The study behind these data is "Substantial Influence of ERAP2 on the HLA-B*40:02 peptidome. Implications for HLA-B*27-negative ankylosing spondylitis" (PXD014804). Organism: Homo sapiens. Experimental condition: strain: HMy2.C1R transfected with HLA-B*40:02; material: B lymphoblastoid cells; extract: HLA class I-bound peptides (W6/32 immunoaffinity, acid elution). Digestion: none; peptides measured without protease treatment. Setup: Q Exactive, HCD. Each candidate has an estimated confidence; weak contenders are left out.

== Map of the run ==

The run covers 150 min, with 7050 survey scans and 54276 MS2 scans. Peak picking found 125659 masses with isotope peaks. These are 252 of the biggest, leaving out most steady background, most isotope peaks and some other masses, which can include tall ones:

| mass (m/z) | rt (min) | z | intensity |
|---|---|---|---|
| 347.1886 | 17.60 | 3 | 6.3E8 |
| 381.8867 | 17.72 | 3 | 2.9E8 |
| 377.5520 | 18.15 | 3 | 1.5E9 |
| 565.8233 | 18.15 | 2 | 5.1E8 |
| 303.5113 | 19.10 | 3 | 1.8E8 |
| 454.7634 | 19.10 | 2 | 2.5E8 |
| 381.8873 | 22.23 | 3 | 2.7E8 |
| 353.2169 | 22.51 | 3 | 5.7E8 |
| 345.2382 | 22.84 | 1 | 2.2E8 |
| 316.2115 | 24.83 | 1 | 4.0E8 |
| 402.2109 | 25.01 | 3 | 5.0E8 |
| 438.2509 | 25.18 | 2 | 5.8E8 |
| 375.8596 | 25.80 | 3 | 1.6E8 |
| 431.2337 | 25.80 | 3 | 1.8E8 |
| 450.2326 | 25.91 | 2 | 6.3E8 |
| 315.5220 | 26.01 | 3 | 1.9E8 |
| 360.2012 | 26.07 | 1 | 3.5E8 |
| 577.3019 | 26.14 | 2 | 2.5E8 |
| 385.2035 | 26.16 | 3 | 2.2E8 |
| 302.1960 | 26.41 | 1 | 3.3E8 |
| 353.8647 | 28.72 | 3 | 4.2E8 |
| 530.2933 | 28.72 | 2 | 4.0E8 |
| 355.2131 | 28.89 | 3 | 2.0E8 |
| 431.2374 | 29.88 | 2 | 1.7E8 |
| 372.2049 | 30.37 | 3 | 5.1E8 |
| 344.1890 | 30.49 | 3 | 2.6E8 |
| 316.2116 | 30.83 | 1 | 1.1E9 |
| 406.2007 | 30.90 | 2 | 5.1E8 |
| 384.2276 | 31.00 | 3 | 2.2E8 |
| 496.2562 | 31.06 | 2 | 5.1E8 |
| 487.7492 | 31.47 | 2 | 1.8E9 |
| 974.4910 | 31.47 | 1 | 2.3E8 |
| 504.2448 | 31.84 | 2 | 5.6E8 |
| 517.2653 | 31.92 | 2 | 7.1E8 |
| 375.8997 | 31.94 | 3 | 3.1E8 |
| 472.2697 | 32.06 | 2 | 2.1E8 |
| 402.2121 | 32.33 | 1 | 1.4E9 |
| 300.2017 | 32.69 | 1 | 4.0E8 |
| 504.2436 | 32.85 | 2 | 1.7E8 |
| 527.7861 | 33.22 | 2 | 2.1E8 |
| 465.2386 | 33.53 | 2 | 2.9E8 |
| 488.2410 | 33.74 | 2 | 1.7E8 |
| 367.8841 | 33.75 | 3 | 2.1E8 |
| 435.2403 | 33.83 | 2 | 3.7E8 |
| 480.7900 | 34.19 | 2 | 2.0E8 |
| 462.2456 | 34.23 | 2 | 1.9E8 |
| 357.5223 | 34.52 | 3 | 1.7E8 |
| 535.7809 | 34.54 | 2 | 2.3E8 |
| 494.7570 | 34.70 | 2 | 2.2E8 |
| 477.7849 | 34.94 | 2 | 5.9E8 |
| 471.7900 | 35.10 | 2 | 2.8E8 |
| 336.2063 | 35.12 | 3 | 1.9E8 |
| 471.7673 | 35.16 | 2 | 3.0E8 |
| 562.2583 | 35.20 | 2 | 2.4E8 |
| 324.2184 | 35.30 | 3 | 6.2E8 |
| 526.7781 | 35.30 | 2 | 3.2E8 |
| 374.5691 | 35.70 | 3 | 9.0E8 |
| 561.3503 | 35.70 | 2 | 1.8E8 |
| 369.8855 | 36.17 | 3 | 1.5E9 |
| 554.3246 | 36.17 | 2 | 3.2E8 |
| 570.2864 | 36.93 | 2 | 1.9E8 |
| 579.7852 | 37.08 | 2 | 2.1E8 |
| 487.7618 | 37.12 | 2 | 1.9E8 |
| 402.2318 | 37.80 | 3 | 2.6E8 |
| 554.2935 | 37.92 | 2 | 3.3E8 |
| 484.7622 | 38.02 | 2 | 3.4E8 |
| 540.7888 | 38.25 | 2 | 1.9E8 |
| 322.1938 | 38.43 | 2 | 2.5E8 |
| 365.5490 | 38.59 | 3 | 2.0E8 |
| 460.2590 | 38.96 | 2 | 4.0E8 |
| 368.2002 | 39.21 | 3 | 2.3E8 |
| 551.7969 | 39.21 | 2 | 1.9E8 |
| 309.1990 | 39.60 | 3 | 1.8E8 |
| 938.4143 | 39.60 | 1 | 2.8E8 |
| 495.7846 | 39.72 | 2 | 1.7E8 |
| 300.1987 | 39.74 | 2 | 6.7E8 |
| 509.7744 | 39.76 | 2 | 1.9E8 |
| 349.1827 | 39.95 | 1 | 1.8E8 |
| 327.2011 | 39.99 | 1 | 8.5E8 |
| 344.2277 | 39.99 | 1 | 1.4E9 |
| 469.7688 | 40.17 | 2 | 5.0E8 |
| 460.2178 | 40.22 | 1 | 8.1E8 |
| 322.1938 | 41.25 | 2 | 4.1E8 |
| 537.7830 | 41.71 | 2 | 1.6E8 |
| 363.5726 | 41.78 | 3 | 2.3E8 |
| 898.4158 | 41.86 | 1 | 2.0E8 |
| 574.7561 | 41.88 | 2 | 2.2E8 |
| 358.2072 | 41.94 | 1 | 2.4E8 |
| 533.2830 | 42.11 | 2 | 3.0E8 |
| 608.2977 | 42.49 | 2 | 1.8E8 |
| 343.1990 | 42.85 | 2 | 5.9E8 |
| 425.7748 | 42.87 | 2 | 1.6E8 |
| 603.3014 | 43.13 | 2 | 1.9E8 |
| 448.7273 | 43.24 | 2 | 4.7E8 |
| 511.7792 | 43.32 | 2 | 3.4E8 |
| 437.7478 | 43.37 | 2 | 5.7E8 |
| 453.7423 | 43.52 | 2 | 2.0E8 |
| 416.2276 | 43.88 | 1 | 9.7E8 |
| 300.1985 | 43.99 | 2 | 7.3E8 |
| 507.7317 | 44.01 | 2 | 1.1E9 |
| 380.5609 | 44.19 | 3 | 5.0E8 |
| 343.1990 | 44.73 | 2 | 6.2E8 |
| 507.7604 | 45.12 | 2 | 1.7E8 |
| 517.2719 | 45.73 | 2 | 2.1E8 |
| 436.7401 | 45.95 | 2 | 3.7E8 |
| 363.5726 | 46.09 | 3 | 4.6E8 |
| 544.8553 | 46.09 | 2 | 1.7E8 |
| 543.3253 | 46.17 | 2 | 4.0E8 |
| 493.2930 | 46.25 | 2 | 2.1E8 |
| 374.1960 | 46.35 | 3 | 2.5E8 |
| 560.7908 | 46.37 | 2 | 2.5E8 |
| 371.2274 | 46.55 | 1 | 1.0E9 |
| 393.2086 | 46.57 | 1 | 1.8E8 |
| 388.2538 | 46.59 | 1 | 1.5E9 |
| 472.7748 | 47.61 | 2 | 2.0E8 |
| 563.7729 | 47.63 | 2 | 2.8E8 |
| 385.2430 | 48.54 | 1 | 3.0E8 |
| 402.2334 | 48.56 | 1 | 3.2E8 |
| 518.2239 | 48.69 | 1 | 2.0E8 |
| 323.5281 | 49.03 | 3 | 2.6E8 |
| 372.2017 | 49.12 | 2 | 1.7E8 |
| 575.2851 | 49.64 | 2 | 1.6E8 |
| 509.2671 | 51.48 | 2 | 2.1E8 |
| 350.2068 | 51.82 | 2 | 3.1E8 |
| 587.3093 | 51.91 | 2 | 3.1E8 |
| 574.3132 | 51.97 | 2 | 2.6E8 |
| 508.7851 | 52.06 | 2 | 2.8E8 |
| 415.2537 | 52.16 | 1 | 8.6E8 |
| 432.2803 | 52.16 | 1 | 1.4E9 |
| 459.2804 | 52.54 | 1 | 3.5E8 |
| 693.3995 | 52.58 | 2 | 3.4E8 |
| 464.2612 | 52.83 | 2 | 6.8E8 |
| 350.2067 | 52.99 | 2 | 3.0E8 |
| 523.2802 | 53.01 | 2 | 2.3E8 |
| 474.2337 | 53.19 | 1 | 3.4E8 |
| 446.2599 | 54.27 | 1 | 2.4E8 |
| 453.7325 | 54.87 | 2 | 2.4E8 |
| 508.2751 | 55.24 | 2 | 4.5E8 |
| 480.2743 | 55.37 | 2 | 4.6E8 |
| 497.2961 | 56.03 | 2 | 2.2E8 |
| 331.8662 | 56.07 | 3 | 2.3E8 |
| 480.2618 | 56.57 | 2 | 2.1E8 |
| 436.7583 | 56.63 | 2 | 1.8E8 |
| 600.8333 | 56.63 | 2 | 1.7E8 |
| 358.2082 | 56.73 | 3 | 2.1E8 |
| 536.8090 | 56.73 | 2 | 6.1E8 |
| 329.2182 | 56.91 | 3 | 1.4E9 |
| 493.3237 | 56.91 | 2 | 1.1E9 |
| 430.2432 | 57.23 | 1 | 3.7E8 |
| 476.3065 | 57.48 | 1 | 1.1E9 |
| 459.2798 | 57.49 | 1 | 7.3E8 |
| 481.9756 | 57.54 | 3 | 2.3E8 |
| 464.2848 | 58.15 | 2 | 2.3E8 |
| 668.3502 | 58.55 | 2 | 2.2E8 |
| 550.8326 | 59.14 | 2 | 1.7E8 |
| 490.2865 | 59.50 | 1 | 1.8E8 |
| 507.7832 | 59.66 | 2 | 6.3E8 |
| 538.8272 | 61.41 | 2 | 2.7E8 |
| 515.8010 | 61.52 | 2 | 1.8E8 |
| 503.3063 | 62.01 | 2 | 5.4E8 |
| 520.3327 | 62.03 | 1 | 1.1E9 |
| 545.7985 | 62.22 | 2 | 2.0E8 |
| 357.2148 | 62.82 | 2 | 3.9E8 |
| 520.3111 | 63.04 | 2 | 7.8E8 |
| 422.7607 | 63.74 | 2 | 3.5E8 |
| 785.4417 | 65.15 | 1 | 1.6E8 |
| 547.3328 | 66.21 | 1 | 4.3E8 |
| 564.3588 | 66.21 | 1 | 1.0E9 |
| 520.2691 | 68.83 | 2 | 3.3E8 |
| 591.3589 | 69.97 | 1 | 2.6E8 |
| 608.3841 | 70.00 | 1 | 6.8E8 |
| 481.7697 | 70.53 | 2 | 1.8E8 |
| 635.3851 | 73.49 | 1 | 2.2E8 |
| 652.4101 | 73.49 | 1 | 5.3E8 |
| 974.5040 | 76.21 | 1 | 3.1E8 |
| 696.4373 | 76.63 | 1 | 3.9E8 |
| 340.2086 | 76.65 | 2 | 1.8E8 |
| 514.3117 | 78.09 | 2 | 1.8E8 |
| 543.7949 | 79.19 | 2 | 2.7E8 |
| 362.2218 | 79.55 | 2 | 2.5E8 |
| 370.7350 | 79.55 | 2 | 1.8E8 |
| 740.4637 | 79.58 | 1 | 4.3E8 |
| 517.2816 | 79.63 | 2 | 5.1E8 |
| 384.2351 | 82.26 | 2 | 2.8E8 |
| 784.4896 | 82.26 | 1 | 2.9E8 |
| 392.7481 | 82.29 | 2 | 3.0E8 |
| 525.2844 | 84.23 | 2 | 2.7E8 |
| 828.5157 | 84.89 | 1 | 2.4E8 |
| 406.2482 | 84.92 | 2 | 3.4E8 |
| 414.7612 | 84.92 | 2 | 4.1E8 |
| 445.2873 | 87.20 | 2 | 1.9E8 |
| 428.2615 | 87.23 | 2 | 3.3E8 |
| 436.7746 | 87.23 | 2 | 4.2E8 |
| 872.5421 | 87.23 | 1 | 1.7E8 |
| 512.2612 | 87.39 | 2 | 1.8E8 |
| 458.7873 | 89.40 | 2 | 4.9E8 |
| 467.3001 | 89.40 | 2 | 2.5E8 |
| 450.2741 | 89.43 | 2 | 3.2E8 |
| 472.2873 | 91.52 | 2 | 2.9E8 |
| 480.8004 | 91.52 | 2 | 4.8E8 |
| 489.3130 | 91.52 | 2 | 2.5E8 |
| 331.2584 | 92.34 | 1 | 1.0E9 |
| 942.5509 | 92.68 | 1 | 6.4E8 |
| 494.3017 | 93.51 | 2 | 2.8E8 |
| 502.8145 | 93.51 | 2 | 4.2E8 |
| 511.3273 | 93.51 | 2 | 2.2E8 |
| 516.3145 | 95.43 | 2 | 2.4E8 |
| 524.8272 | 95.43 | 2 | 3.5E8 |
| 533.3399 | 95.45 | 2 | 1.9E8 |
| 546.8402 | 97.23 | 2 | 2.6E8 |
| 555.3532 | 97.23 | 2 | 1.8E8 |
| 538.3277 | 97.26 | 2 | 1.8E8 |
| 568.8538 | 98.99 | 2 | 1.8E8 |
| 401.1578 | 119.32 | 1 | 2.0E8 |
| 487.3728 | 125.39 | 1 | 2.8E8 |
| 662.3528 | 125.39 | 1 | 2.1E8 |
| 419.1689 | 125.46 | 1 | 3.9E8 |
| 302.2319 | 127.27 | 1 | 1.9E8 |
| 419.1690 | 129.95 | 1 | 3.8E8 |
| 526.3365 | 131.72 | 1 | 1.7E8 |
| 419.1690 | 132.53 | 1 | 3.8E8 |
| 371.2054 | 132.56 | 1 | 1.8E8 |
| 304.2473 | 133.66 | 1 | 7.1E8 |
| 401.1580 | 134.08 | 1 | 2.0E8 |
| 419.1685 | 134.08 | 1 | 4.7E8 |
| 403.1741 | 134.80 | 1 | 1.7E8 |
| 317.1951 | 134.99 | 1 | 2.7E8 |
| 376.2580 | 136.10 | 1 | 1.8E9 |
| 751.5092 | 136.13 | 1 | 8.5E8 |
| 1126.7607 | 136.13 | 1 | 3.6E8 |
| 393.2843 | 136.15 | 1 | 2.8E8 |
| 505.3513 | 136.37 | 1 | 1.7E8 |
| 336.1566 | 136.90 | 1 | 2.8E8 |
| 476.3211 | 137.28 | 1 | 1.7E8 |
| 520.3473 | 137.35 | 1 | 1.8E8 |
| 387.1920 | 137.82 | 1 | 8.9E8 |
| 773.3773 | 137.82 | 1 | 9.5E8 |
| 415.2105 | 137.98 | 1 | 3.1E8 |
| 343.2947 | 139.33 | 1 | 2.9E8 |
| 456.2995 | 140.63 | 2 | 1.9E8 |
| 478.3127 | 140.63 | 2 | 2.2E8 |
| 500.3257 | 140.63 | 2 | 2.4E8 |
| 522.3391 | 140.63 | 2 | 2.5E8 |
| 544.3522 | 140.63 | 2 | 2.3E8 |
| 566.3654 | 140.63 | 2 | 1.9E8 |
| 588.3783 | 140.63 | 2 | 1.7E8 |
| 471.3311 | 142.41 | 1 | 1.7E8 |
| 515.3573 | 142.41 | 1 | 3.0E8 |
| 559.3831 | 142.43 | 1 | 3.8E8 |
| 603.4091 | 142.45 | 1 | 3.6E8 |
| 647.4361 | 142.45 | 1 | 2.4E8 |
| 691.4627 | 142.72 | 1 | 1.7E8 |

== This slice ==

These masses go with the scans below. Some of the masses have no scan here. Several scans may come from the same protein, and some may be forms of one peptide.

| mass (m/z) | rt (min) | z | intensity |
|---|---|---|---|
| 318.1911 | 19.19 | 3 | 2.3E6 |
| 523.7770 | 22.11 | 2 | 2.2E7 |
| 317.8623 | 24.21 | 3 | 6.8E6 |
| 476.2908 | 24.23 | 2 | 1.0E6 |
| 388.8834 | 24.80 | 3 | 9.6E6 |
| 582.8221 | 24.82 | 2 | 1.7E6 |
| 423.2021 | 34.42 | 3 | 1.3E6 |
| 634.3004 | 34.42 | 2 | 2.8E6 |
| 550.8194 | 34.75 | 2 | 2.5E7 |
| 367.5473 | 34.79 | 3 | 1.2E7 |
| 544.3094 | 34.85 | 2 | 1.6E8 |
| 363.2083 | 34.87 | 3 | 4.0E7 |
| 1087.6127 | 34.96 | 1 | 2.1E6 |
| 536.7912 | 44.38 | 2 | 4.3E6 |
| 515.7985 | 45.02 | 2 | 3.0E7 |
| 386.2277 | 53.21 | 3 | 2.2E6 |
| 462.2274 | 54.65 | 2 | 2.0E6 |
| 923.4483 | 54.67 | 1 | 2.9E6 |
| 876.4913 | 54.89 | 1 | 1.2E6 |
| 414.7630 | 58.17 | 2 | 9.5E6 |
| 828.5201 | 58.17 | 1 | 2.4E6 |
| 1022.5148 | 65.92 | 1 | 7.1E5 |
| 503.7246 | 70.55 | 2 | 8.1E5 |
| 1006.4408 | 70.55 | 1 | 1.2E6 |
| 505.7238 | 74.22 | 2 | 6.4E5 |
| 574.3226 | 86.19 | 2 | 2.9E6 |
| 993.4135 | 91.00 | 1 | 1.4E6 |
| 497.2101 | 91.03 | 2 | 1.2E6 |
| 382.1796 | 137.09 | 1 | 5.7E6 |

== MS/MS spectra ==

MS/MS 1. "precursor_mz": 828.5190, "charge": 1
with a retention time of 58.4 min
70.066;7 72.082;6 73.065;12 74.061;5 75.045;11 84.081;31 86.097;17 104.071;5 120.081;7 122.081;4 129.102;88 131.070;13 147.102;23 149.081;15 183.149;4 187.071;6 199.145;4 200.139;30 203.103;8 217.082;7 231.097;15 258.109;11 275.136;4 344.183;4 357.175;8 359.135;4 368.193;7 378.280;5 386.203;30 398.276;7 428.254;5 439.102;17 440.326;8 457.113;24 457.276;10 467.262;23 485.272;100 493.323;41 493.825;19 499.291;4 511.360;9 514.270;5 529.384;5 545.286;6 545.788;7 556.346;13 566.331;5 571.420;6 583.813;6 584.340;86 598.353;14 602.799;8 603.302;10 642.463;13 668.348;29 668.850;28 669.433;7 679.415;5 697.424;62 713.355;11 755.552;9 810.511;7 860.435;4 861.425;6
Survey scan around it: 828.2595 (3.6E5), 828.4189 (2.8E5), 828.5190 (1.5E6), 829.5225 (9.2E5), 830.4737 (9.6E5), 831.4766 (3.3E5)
Proposed peptides:
#1 GEAKVVLL, 99%
Peaks accounted for: 72.082 is immonium V; 84.081 is immonium K-NH3; 86.097 is immonium L/I; 187.071 is b2; 258.109 is b3; 368.193 is b4-H2O; 386.203 is b4; 398.276 is int. AKVV; 428.254 is int. EAKV; 440.326 is int. KVVL; 457.276 is a5; 467.262 is b5-H2O; 485.272 is b5; 556.346 is a6; 566.331 is b6-H2O; 571.420 is y5; 584.340 is b6; 669.433 is a7; 679.415 is b7-H2O; 697.424 is b7; 810.511 is precursor-H2O

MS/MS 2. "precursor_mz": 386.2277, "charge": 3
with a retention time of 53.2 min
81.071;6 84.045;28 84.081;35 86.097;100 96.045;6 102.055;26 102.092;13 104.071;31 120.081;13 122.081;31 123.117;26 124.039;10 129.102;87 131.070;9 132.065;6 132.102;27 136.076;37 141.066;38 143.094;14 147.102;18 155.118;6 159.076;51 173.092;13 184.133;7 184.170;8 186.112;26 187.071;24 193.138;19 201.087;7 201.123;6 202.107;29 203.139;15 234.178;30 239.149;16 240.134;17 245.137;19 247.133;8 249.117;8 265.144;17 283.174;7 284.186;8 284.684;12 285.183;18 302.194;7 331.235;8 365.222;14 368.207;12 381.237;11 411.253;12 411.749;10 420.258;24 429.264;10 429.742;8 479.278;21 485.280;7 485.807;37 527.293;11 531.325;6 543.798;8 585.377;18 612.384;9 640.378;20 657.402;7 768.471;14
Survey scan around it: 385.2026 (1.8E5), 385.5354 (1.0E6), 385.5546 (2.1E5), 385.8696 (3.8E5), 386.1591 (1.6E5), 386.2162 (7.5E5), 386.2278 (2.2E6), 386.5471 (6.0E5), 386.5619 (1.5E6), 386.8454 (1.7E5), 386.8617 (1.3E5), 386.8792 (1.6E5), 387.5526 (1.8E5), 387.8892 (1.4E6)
Proposed peptides:
#1 KDTLNRIPSL, 60%
Peaks accounted for: 84.081 is immonium K-NH3; 86.097 is immonium L/I; 132.102 is y1; 173.092 is b3++; 201.123 is y2-H2O; 284.186 is y5-H2O++; 411.253 is y4-H2O; 429.264 is y4; 585.377 is y5

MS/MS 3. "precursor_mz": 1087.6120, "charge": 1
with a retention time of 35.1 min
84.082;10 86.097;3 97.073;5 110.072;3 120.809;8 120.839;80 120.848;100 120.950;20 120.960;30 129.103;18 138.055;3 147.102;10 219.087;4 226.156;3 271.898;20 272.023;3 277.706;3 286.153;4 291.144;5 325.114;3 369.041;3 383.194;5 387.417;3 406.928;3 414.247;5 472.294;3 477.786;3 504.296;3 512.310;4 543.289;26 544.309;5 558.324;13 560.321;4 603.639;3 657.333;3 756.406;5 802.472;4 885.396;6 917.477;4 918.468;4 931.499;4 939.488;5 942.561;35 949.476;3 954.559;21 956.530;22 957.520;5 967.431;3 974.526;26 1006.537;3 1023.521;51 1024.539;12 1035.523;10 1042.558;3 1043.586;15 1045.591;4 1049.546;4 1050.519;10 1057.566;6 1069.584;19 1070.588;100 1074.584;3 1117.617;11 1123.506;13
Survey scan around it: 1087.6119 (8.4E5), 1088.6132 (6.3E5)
Proposed peptides:
#1 REKENVTVL, 99%
Peaks accounted for: 84.082 is immonium K-NH3; 86.097 is immonium L/I; 286.153 is b2; 414.247 is b3; 543.289 is b4; 657.333 is b5; 756.406 is b6; 802.472 is y7; 931.499 is y8; 939.488 is b8-NH3; 956.530 is b8; 1070.588 is precursor-NH3

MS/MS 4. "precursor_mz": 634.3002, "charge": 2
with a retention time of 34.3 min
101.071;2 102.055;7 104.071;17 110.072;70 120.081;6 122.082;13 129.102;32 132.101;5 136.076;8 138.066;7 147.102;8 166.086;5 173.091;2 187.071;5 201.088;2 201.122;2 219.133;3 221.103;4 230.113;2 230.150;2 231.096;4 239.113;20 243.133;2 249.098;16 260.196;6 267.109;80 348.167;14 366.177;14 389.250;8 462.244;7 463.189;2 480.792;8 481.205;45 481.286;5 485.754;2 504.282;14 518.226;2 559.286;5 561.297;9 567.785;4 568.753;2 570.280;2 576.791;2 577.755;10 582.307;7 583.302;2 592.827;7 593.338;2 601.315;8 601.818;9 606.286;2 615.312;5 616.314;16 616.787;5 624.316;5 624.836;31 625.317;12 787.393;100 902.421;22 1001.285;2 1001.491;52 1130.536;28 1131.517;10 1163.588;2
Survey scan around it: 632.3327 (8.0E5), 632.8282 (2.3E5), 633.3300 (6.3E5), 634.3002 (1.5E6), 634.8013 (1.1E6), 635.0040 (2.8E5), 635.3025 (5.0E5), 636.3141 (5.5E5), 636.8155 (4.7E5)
Proposed peptides:
#1 HEVDPEGDRTI, 99%
Peaks accounted for: 102.055 is immonium E; 110.072 is immonium H; 132.101 is y1; 187.071 is int. EG; 239.113 is a2; 249.098 is b2-H2O; 267.109 is b2; 348.167 is b3-H2O; 366.177 is b3; 389.250 is y3; 463.189 is b4-H2O; 481.205 is b4; 504.282 is y4; 518.226 is b9++; 561.297 is y5; 568.753 is b10++; 787.393 is y7; 902.421 is y8; 1001.491 is y9; 1130.536 is y10

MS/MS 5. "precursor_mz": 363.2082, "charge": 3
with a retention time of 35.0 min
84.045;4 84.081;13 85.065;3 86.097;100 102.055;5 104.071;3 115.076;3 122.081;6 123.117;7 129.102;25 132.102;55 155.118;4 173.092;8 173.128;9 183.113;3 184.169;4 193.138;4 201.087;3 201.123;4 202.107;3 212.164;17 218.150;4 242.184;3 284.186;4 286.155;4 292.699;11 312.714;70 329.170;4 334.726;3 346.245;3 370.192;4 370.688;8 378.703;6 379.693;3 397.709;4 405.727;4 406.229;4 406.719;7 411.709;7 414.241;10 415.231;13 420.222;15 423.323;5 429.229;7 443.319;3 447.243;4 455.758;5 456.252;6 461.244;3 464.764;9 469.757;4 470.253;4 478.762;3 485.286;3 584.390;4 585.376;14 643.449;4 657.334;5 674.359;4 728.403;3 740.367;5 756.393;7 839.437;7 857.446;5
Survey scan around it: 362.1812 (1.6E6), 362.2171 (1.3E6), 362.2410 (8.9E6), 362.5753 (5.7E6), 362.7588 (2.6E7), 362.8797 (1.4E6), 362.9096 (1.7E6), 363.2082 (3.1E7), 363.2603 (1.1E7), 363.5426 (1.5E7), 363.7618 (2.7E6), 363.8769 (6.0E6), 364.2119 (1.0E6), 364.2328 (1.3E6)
The same neutral mass as scan 3, in a different charge state and at about the same time. Recurring here: scan 3's b2, b3, b5 and b6.
Proposed peptides:
#1 REKENVTVL, 99%
Peaks accounted for: 84.045 is immonium E-H2O; 84.081 is immonium K-NH3; 86.097 is immonium L/I; 102.055 is immonium E; 132.102 is y1; 173.128 is int. VT-CO; 183.113 is int. VT-H2O; 201.123 is int. VT; 286.155 is b2; 329.170 is b5++; 370.192 is b6-NH3++; 378.703 is b6++; 414.241 is b3; 420.222 is b7-H2O++; 429.229 is b7++; 469.757 is b8-H2O++; 470.253 is b8-NH3++; 478.762 is b8++; 657.334 is b5; 674.359 is y6; 728.403 is a6; 756.393 is b6; 839.437 is b7-H2O; 857.446 is b7

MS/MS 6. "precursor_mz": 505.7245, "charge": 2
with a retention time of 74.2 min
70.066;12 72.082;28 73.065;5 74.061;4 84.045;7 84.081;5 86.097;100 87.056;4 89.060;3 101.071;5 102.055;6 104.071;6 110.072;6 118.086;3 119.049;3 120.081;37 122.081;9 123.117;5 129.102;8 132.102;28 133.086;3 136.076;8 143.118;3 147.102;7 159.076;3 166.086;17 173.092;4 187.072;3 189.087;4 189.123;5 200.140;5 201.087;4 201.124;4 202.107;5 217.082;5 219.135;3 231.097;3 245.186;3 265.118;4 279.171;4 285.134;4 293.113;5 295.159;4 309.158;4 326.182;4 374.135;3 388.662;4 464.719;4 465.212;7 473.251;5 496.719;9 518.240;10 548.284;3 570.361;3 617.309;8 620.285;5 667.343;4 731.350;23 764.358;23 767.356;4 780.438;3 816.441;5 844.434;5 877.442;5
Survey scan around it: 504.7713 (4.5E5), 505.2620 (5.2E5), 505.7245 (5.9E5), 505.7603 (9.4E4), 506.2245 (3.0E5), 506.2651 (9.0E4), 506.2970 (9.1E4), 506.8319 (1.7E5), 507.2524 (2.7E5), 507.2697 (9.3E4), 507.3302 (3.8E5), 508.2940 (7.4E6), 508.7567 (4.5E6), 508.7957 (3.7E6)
Proposed peptides:
#1 QDFM(ox)FHGI, 99%
Peaks accounted for: 84.045 is immonium Q-NH3; 86.097 is immonium L/I; 101.071 is a1; 110.072 is immonium H; 120.081 is immonium F; 132.102 is y1; 189.123 is y2; 326.182 is y3; 374.135 is b3-NH3; 473.251 is y4; 496.719 is precursor-H2O++; 620.285 is y5; 767.356 is y6

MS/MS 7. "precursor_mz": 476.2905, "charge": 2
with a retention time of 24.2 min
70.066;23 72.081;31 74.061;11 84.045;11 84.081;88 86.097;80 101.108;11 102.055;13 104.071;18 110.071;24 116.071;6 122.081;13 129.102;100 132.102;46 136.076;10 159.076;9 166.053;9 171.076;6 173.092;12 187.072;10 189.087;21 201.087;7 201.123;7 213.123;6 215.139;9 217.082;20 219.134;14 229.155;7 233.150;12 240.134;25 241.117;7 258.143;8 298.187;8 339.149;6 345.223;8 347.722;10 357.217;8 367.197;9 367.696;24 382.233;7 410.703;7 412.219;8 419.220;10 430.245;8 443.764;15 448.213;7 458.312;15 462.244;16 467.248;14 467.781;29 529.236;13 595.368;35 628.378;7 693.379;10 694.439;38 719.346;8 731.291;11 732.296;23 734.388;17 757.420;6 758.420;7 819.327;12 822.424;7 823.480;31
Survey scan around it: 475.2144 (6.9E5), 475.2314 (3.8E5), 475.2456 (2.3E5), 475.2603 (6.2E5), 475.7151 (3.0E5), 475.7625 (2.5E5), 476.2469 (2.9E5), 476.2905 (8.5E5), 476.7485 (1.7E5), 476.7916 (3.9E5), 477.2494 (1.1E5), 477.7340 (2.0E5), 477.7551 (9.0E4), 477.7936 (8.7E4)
Proposed peptides:
#1 KEVHIRVA, 99%
Peaks accounted for: 72.081 is immonium V; 84.045 is immonium E-H2O; 84.081 is immonium K-NH3; 86.097 is immonium L/I; 101.108 is a1; 102.055 is immonium E; 110.071 is immonium H; 240.134 is b2-H2O; 241.117 is b2-NH3; 258.143 is b2; 298.187 is y5++; 345.223 is y3; 347.722 is y6++; 357.217 is b3; 382.233 is b6++; 458.312 is y4; 467.781 is precursor-NH3++; 595.368 is y5; 694.439 is y6; 823.480 is y7

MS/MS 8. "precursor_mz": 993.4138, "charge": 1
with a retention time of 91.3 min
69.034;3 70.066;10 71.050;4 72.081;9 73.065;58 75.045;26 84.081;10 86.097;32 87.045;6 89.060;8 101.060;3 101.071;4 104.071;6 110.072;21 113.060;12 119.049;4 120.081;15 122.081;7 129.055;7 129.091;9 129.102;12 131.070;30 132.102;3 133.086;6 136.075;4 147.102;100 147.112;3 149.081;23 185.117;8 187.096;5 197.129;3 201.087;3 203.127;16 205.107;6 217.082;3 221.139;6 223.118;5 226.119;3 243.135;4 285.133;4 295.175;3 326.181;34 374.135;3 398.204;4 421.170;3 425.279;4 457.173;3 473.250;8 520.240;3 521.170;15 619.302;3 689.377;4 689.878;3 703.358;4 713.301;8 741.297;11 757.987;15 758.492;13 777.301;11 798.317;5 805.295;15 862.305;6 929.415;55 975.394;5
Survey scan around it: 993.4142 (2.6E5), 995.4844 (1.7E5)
Compared with scan 6, this peptide measures about 17.03 Da lighter. Shared peaks include scan 6's y1, y3 and y4.
Proposed peptides:
#1 (pyro)-QDFM(ox)FHGI, 99%
Peaks accounted for: 86.097 is immonium L/I; 101.071 is immonium Q; 110.072 is immonium H; 120.081 is immonium F; 132.102 is y1; 326.181 is y3; 374.135 is b3; 457.173 is b4-CH4SO; 473.250 is y4; 521.170 is b4; 703.358 is y6-CH4SO; 741.297 is b6-CH4SO; 777.301 is a6; 798.317 is b7-CH4SO; 805.295 is b6; 929.415 is precursor-CH4SO; 975.394 is precursor-H2O

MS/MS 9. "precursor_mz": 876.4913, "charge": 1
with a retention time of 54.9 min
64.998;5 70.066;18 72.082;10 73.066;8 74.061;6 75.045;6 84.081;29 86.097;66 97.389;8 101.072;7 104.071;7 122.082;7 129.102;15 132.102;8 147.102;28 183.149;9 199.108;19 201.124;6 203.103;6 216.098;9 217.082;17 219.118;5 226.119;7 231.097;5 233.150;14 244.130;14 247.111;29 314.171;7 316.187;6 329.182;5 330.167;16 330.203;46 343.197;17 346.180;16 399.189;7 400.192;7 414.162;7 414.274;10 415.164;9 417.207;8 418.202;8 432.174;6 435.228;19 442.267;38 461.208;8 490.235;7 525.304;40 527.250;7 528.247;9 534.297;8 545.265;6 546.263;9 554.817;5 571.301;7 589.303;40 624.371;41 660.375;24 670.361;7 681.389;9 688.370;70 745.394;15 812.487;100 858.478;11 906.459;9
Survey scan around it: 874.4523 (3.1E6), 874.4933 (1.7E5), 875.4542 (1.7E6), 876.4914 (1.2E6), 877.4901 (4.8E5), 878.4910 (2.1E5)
Proposed peptides:
#1 KDVVM(ox)VGL, 90%
Peaks accounted for: 72.082 is immonium V; 84.081 is immonium K-NH3; 86.097 is immonium L/I; 132.102 is y1; 244.130 is b2; 314.171 is int. DVV; 343.197 is b3; 346.180 is int. VVM(ox); 414.274 is a4; 435.228 is y4; 442.267 is b4; 461.208 is int. DVVM(ox); 525.304 is b5-CH4SO; 534.297 is y5; 589.303 is b5; 624.371 is b6-CH4SO; 660.375 is a6; 670.361 is b6-H2O; 688.370 is b6; 745.394 is b7; 812.487 is precursor-CH4SO; 858.478 is precursor-H2O

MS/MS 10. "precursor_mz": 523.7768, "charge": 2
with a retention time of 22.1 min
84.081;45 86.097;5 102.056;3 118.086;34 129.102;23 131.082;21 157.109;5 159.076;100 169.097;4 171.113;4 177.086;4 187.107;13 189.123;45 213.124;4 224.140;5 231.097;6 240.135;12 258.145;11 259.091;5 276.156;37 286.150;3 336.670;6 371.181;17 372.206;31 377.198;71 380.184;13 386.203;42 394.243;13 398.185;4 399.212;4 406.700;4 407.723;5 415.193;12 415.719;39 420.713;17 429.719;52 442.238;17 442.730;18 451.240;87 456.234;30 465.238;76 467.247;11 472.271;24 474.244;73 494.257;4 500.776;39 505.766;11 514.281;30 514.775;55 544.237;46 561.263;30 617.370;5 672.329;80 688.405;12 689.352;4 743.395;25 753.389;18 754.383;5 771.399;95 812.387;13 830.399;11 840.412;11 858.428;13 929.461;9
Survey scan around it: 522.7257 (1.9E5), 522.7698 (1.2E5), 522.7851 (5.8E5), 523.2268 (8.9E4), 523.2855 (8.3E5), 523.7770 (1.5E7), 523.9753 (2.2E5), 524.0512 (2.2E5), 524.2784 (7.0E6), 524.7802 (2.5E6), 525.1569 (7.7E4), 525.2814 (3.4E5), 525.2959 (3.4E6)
Proposed peptides:
#1 REEEKVSAV, 99%
Peaks accounted for: 84.081 is immonium K-NH3; 102.056 is immonium E; 118.086 is y1; 131.082 is int. SA-CO; 159.076 is int. SA; 169.097 is int. VS-H2O; 171.113 is y2-H2O; 187.107 is int. VS; 189.123 is y2; 231.097 is int. EE-CO; 258.145 is y3-H2O; 259.091 is int. EE; 276.156 is y3; 286.150 is b2; 336.670 is b5++; 377.198 is b6-H2O++; 386.203 is b6++; 415.193 is b3; 420.713 is b7-H2O++; 429.719 is b7++; 456.234 is b8-H2O++; 465.238 is b8++; 514.775 is precursor-H2O++; 544.237 is b4; 672.329 is b5; 743.395 is y7-H2O; 753.389 is b6-H2O; 771.399 is b6; 840.412 is b7-H2O; 858.428 is b7; 929.461 is b8

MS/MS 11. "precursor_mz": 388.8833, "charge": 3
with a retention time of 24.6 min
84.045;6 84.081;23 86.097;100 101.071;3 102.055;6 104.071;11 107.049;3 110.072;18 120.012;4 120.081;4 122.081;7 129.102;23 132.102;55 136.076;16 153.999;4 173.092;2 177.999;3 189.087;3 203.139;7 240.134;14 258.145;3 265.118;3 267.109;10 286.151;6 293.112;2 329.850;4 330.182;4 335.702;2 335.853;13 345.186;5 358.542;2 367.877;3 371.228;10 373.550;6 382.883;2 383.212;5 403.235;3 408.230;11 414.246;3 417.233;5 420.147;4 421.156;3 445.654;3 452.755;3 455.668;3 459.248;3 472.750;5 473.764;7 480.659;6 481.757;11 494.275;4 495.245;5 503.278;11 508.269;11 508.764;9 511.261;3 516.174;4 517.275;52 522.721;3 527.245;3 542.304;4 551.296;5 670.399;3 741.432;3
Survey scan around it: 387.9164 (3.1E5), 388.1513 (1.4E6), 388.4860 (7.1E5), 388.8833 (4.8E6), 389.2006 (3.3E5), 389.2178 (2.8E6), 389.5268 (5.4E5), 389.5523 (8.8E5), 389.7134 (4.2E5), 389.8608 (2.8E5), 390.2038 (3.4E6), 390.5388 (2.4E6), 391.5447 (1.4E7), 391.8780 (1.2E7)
Proposed peptides:
#1 REKQKYEAL, 99%
Peaks accounted for: 84.045 is immonium E-H2O; 84.081 is immonium K-NH3; 86.097 is immonium L/I; 101.071 is immonium Q; 102.055 is immonium E; 132.102 is y1; 136.076 is immonium Y; 203.139 is y2; 240.134 is int. EK-H2O; 258.145 is int. EK; 265.118 is int. YE-CO; 286.151 is b2; 293.112 is int. YE; 335.702 is b5++; 382.883 is precursor-H2O+++; 383.212 is precursor-NH3+++; 408.230 is b6-H2O++; 414.246 is b3; 417.233 is b6++; 472.750 is b7-H2O++; 481.757 is b7++; 495.245 is y4; 508.269 is b8-H2O++; 508.764 is b8-NH3++; 517.275 is b8++; 542.304 is b4; 670.399 is b5

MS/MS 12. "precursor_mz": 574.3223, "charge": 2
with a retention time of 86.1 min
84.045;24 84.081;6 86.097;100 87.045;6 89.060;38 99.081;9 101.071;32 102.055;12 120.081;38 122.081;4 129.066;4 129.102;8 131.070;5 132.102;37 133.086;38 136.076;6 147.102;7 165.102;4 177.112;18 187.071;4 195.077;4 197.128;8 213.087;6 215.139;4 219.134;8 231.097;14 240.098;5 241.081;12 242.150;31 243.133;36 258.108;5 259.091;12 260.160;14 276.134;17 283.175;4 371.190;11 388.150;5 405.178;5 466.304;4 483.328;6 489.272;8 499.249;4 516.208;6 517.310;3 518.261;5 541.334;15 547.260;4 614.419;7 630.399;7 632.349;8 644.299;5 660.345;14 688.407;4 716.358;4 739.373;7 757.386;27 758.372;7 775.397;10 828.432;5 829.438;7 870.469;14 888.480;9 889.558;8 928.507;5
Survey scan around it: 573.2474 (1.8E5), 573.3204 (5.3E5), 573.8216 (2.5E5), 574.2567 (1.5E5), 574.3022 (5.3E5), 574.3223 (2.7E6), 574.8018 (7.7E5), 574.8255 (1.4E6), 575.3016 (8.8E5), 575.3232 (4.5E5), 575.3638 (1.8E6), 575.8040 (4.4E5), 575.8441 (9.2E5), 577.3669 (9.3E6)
Proposed peptides:
#1 EEFQKLIQL, 99%
Peaks accounted for: 84.045 is immonium E-H2O; 84.081 is immonium K-NH3; 86.097 is immonium L/I; 101.071 is immonium Q; 102.055 is a1; 120.081 is immonium F; 132.102 is y1; 231.097 is a2; 241.081 is b2-H2O; 242.150 is y2-H2O; 243.133 is y2-NH3; 259.091 is b2; 260.160 is y2; 276.134 is int. FQ; 388.150 is b3-H2O; 405.178 is int. EFQ; 483.328 is int. QKLI; 516.208 is b4-H2O; 517.310 is int. FQKL; 614.419 is y5; 644.299 is b5-H2O; 757.386 is b6-H2O; 758.372 is b6-NH3; 775.397 is b6; 870.469 is b7-H2O; 888.480 is b7; 889.558 is y7

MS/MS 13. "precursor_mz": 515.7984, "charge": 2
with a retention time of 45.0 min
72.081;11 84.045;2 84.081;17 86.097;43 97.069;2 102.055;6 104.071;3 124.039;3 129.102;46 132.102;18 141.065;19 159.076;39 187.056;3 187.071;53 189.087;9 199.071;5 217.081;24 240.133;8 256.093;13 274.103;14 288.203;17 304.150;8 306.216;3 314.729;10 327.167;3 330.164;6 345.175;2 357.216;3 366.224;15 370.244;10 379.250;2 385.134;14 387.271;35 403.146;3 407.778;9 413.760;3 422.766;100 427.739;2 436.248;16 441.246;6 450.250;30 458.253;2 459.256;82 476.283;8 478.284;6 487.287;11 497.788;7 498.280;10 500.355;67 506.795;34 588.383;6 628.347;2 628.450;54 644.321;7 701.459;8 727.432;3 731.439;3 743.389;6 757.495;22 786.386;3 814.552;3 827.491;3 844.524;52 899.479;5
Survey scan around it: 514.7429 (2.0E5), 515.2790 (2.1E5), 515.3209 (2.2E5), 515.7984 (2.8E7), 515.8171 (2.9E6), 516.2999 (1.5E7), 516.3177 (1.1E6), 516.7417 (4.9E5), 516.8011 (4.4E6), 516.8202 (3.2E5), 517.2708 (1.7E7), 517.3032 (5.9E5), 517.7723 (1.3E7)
Proposed peptides:
#1 GESEKLVRL, 99%
Peaks accounted for: 72.081 is immonium V; 84.045 is immonium E-H2O; 84.081 is immonium K-NH3; 86.097 is immonium L/I; 102.055 is immonium E; 132.102 is y1; 159.076 is a2; 187.071 is b2; 189.087 is int. ES-CO; 199.071 is int. ES-H2O; 217.081 is int. ES; 256.093 is b3-H2O; 274.103 is b3; 288.203 is y2; 306.216 is y5-NH3++; 314.729 is y5++; 327.167 is int. SEK-H2O; 345.175 is int. SEK; 370.244 is y3-NH3; 379.250 is y6++; 385.134 is b4-H2O; 387.271 is y3; 403.146 is b4; 413.760 is y7-H2O++; 422.766 is y7++; 441.246 is b8-H2O++; 450.250 is b8++; 478.284 is y8-H2O++; 487.287 is y8++; 500.355 is y4; 506.795 is precursor-H2O++; 628.450 is y5; 644.321 is b6; 743.389 is b7; 757.495 is y6; 827.491 is y7-NH3; 844.524 is y7

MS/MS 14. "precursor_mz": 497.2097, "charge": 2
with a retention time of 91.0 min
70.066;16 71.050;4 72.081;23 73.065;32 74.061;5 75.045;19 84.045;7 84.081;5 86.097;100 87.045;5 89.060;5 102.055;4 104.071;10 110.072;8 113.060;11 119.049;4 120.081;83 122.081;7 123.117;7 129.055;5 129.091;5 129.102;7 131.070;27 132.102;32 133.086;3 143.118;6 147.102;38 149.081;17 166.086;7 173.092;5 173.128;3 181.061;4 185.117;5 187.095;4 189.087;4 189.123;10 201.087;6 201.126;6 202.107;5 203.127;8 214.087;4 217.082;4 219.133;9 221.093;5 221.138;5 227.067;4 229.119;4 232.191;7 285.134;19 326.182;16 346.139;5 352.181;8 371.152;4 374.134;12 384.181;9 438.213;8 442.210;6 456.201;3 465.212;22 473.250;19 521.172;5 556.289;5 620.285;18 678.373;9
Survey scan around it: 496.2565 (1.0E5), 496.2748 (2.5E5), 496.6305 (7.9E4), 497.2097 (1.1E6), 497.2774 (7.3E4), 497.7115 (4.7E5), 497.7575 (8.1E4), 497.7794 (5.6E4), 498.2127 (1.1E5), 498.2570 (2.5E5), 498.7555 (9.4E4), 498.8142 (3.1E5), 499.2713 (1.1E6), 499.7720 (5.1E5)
The same neutral mass as scan 8, at another charge and at about the same time. Shared peaks include scan 8's b3, b4, y1, y3 and y4.
Proposed peptides:
#1 (pyro)-QDFM(ox)FHGI, 99%
Peaks accounted for: 84.045 is a1; 86.097 is immonium L/I; 110.072 is immonium H; 120.081 is immonium F; 132.102 is y1; 189.123 is y2; 227.067 is b2; 285.134 is int. FH; 326.182 is y3; 346.139 is a3; 352.181 is y6-CH4SO++; 374.134 is b3; 384.181 is y6++; 465.212 is precursor-CH4SO++; 473.250 is y4; 521.172 is b4; 556.289 is y5-CH4SO; 620.285 is y5

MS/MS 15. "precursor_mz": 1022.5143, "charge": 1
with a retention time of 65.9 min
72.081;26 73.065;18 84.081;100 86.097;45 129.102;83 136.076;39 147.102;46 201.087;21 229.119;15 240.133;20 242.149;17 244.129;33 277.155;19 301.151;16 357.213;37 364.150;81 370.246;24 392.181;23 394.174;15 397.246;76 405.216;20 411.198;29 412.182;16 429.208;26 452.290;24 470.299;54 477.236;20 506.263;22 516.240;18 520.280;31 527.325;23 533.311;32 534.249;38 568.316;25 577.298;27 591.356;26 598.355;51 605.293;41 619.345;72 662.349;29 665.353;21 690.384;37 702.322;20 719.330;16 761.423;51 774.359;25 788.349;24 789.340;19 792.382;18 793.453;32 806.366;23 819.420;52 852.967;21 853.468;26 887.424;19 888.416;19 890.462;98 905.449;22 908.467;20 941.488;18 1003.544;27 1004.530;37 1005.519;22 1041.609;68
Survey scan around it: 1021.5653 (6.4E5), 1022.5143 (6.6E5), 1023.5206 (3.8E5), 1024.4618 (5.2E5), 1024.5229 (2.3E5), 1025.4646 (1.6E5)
Proposed peptides:
#1 AEYLGANSVV, 99%
Peaks accounted for: 72.081 is immonium V; 86.097 is immonium L/I; 136.076 is immonium Y; 201.087 is b2; 242.149 is int. LGA; 301.151 is int. NSV; 364.150 is b3; 477.236 is b4; 506.263 is a5; 516.240 is b5-H2O; 534.249 is b5; 577.298 is a6; 605.293 is b6; 702.322 is b7-NH3; 719.330 is b7; 788.349 is b8-H2O; 789.340 is b8-NH3; 806.366 is b8; 887.424 is b9-H2O; 888.416 is b9-NH3; 905.449 is b9

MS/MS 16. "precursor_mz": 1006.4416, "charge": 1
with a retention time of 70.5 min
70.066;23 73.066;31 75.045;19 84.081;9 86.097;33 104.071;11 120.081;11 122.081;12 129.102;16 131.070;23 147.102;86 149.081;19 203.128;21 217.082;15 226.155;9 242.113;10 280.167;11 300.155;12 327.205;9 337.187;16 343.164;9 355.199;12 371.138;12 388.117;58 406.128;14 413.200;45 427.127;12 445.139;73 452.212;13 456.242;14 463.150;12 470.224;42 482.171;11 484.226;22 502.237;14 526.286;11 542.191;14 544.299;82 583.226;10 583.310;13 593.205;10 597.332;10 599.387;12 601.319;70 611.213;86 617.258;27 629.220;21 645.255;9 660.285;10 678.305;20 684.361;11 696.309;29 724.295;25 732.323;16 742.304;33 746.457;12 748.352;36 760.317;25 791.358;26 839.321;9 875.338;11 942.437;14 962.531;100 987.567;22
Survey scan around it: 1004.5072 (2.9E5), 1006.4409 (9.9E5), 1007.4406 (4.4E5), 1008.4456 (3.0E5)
Proposed peptides:
#1 EEM(ox)GPSLDL, 99%
Peaks accounted for: 70.066 is immonium P; 86.097 is immonium L/I; 242.113 is int. GPS; 355.199 is int. GPSL; 406.128 is b3; 413.200 is int. PSLD; 445.139 is b4-H2O; 463.150 is b4; 526.286 is y5-H2O; 542.191 is b5-H2O; 544.299 is y5; 583.310 is y6-H2O; 601.319 is y6; 629.220 is b6-H2O; 732.323 is a7; 742.304 is b7-H2O; 748.352 is y7; 760.317 is b7; 875.338 is b8; 942.437 is precursor-CH4SO

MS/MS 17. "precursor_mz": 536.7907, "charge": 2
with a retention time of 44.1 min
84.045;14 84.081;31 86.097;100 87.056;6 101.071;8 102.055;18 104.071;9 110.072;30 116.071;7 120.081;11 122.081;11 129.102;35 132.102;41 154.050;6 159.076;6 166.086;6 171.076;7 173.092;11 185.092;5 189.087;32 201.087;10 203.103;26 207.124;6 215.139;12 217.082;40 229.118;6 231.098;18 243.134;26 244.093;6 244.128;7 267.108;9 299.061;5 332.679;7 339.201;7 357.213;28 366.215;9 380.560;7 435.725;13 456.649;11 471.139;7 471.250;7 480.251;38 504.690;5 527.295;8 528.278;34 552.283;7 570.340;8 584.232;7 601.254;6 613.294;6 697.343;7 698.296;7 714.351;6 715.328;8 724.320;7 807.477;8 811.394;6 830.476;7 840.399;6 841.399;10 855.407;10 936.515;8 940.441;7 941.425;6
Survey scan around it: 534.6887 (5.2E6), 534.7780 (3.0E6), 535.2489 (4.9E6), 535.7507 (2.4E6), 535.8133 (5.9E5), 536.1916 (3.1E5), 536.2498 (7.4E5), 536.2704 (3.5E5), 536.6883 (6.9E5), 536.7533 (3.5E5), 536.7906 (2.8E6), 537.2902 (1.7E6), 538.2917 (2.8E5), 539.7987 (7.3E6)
Proposed peptides:
#1 RDEEALRAL, 90%
Peaks accounted for: 84.045 is immonium E-H2O; 86.097 is immonium L/I; 102.055 is immonium E; 132.102 is y1; 435.725 is b7++; 471.250 is b8++; 528.278 is precursor-NH3++; 584.232 is b5-NH3; 601.254 is b5; 714.351 is b6
Another precursor seems to contribute: KDIPNENEL/2 at m/z 536.27, with 244.128 is b2; 357.213 is b3; 715.328 is y6; 811.394 is b7; 940.441 is b8

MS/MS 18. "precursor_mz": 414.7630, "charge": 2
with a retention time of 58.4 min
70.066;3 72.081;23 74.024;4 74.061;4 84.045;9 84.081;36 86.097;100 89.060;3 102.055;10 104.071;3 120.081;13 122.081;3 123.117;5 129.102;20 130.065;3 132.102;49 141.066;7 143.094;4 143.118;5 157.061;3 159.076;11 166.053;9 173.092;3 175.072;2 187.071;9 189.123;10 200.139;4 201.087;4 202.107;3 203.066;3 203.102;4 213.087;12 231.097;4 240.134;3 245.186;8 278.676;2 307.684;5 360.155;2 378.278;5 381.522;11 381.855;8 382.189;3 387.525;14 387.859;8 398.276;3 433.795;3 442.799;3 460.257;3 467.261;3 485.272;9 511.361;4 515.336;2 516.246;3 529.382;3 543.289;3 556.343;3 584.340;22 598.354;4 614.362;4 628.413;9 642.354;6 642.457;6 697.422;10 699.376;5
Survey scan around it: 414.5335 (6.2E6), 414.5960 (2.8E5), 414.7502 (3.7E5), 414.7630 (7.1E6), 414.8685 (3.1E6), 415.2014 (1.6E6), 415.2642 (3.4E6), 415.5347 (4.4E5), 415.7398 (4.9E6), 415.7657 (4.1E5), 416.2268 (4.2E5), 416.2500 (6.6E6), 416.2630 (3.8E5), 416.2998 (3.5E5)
The same neutral mass as scan 1, at another charge and at about the same time. Recurring here: scan 1's b2, b5, b6 and b7.
Proposed peptides:
#1 GEAKVVLL, 90%
Peaks accounted for: 72.081 is immonium V; 84.045 is immonium E-H2O; 84.081 is immonium K-NH3; 86.097 is immonium L/I; 102.055 is immonium E; 132.102 is y1; 159.076 is a2; 173.092 is int. EA-CO; 187.071 is b2; 200.139 is int. AK; 201.087 is int. EA; 245.186 is y2; 398.276 is int. AKVV; 467.261 is b5-H2O; 485.272 is b5; 556.343 is a6; 584.340 is b6; 642.457 is y6; 697.422 is b7

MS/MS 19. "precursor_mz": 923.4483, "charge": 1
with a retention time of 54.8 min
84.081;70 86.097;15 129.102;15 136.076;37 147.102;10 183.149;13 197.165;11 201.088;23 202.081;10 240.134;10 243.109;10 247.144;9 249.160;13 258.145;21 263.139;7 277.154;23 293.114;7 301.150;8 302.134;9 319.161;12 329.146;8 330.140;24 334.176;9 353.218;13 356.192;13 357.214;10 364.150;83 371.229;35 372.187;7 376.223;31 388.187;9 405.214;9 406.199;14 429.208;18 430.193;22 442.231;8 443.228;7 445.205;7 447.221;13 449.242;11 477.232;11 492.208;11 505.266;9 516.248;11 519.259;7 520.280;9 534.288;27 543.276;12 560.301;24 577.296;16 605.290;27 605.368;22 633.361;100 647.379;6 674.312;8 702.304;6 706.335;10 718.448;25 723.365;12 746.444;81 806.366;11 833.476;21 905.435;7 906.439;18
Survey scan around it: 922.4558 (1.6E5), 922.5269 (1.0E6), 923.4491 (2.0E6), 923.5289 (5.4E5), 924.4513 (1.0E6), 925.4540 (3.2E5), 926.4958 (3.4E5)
Compared with scan 15, the neutral mass is about 99.07 Da lighter. Recurring here: scan 15's b2, b3, b4, b6 and b8.
Proposed peptides:
#1 AEYLGANSV, 99%
Peaks accounted for: 86.097 is immonium L/I; 136.076 is immonium Y; 201.088 is b2; 243.109 is int. GAN; 301.150 is y3-H2O; 319.161 is y3; 330.140 is int. GANS; 334.176 is int. YLG; 356.192 is int. LGAN; 364.150 is b3; 372.187 is y4-H2O; 388.187 is int. EYL-H2O; 405.214 is int. YLGA; 406.199 is int. EYL; 429.208 is y5-H2O; 430.193 is y5-NH3; 447.221 is y5; 449.242 is a4; 477.232 is b4; 516.248 is b5-H2O; 543.276 is y6-NH3; 560.301 is y6; 577.296 is a6; 605.290 is b6; 702.304 is b7-NH3; 706.335 is y7-NH3; 723.365 is y7; 806.366 is b8; 905.435 is precursor-H2O
Another precursor seems to contribute: KEIYVISA/1 at m/z 922.53, with 258.145 is b2; 371.229 is b3; 534.288 is b4; 633.361 is b5; 746.444 is b6; 833.476 is b7

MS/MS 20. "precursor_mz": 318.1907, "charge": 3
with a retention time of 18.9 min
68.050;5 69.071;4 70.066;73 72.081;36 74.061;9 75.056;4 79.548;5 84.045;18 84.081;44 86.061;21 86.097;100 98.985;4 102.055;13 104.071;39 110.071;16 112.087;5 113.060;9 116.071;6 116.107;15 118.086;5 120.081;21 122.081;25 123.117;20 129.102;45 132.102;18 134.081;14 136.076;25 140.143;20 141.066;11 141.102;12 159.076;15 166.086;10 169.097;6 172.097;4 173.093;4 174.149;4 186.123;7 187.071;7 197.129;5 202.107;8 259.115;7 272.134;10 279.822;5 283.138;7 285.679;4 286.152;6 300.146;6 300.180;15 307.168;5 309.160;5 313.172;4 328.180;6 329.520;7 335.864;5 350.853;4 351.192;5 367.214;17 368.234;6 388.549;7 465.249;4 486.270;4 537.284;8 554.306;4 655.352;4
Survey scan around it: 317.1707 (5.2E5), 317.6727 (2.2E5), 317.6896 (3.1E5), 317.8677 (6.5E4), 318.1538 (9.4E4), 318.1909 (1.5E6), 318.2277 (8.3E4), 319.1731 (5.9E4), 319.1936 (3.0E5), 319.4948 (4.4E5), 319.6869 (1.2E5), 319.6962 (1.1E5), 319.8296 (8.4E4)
Proposed peptides: unassigned

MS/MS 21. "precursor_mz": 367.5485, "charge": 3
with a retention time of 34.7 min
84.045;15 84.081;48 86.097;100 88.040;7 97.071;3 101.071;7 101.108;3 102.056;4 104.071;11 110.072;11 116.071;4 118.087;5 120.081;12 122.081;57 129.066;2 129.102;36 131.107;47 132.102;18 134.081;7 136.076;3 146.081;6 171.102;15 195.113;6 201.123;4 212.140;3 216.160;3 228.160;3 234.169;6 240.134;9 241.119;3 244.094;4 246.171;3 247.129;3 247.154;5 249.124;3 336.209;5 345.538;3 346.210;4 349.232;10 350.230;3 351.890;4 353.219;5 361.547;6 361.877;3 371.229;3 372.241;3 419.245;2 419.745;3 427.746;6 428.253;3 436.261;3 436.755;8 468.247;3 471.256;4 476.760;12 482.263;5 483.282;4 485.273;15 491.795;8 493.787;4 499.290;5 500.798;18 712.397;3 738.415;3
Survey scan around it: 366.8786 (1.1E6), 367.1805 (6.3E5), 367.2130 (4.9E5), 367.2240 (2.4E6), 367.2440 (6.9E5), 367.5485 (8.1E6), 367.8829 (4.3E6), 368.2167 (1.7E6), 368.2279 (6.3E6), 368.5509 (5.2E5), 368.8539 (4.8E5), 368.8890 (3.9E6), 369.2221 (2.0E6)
Proposed peptides:
#1 KELQKVQDI, 98%
Peaks accounted for: 84.045 is immonium E-H2O; 84.081 is immonium K-NH3; 86.097 is immonium L/I; 88.040 is immonium D; 101.071 is immonium Q; 101.108 is a1; 102.056 is immonium E; 132.102 is y1; 240.134 is b2-H2O; 241.119 is b2-NH3; 247.129 is y2; 353.219 is b3-H2O; 361.547 is precursor-H2O+++; 361.877 is precursor-NH3+++; 371.229 is b3; 419.245 is b7-NH3++; 471.256 is int. KVQD; 476.760 is b8-NH3++; 482.263 is b4-NH3; 485.273 is b8++; 499.290 is b4; 712.397 is y6-H2O

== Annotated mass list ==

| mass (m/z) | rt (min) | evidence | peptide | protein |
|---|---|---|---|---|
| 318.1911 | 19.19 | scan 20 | not assigned | - |
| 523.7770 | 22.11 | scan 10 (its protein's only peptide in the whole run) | REEEKVSAV | TCF12 (rests on one peptide) |
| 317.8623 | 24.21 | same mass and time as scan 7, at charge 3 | KEVHIRVA | PPAT |
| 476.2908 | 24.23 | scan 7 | KEVHIRVA | PPAT |
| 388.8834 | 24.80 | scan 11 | REKQKYEAL | CWC27 |
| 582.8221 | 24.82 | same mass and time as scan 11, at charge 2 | REKQKYEAL | CWC27 |
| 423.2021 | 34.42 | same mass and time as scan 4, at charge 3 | HEVDPEGDRTI | MX2 |
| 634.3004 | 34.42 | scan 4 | HEVDPEGDRTI | MX2 |
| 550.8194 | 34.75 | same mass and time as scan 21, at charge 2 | KELQKVQDI | RSL24D1 |
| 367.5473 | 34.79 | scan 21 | KELQKVQDI | RSL24D1 |
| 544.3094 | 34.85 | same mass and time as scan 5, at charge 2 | REKENVTVL | NCAPG2 |
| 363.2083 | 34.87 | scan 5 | REKENVTVL | NCAPG2 |
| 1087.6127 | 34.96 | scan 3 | REKENVTVL | NCAPG2 |
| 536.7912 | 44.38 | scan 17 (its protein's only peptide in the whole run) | RDEEALRAL | SLC2A6 (rests on one peptide) |
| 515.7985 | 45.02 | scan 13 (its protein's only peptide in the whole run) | GESEKLVRL | KATNAL1 (or a close relative) (rests on one peptide) |
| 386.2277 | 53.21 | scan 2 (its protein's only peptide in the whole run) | KDTLNRIPSL (uncertain) | GOLIM4, if the peptide is right (rests on one peptide) |
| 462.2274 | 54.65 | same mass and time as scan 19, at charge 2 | AEYLGANSV | PPAT |
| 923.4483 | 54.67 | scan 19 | AEYLGANSV | PPAT |
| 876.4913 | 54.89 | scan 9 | KDVVM(ox)VGL | NCAPG2 |
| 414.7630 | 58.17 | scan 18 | GEAKVVLL | YKT6 |
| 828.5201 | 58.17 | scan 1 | GEAKVVLL | YKT6 |
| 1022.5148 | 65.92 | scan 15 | AEYLGANSVV | PPAT |
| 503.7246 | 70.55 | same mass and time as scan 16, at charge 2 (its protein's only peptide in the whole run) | EEM(ox)GPSLDL | RPF2 (rests on one peptide) |
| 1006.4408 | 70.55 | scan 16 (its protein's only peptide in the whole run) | EEM(ox)GPSLDL | RPF2 (rests on one peptide) |
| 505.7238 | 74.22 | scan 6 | QDFM(ox)FHGI | NCAPG2 |
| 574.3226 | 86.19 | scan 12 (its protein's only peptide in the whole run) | EEFQKLIQL | PLA2G6 (rests on one peptide) |
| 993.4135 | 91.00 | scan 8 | (pyro)-QDFM(ox)FHGI | NCAPG2 |
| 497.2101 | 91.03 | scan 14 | (pyro)-QDFM(ox)FHGI | NCAPG2 |
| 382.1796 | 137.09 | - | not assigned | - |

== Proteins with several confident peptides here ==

- Scans 3, 5, 6, 8, 9 and 14: 3 peptides of Condensin-2 complex subunit G2 (NCAPG2, Q86XI2). These scans cover residues 287-294, 599-607 and 889-896 of its 1143 residues.
- Scans 7, 15 and 19: 3 peptides of Amidophosphoribosyltransferase (PPAT, Q06203). These scans cover residues 411-418 and 449-458 of its 517 residues.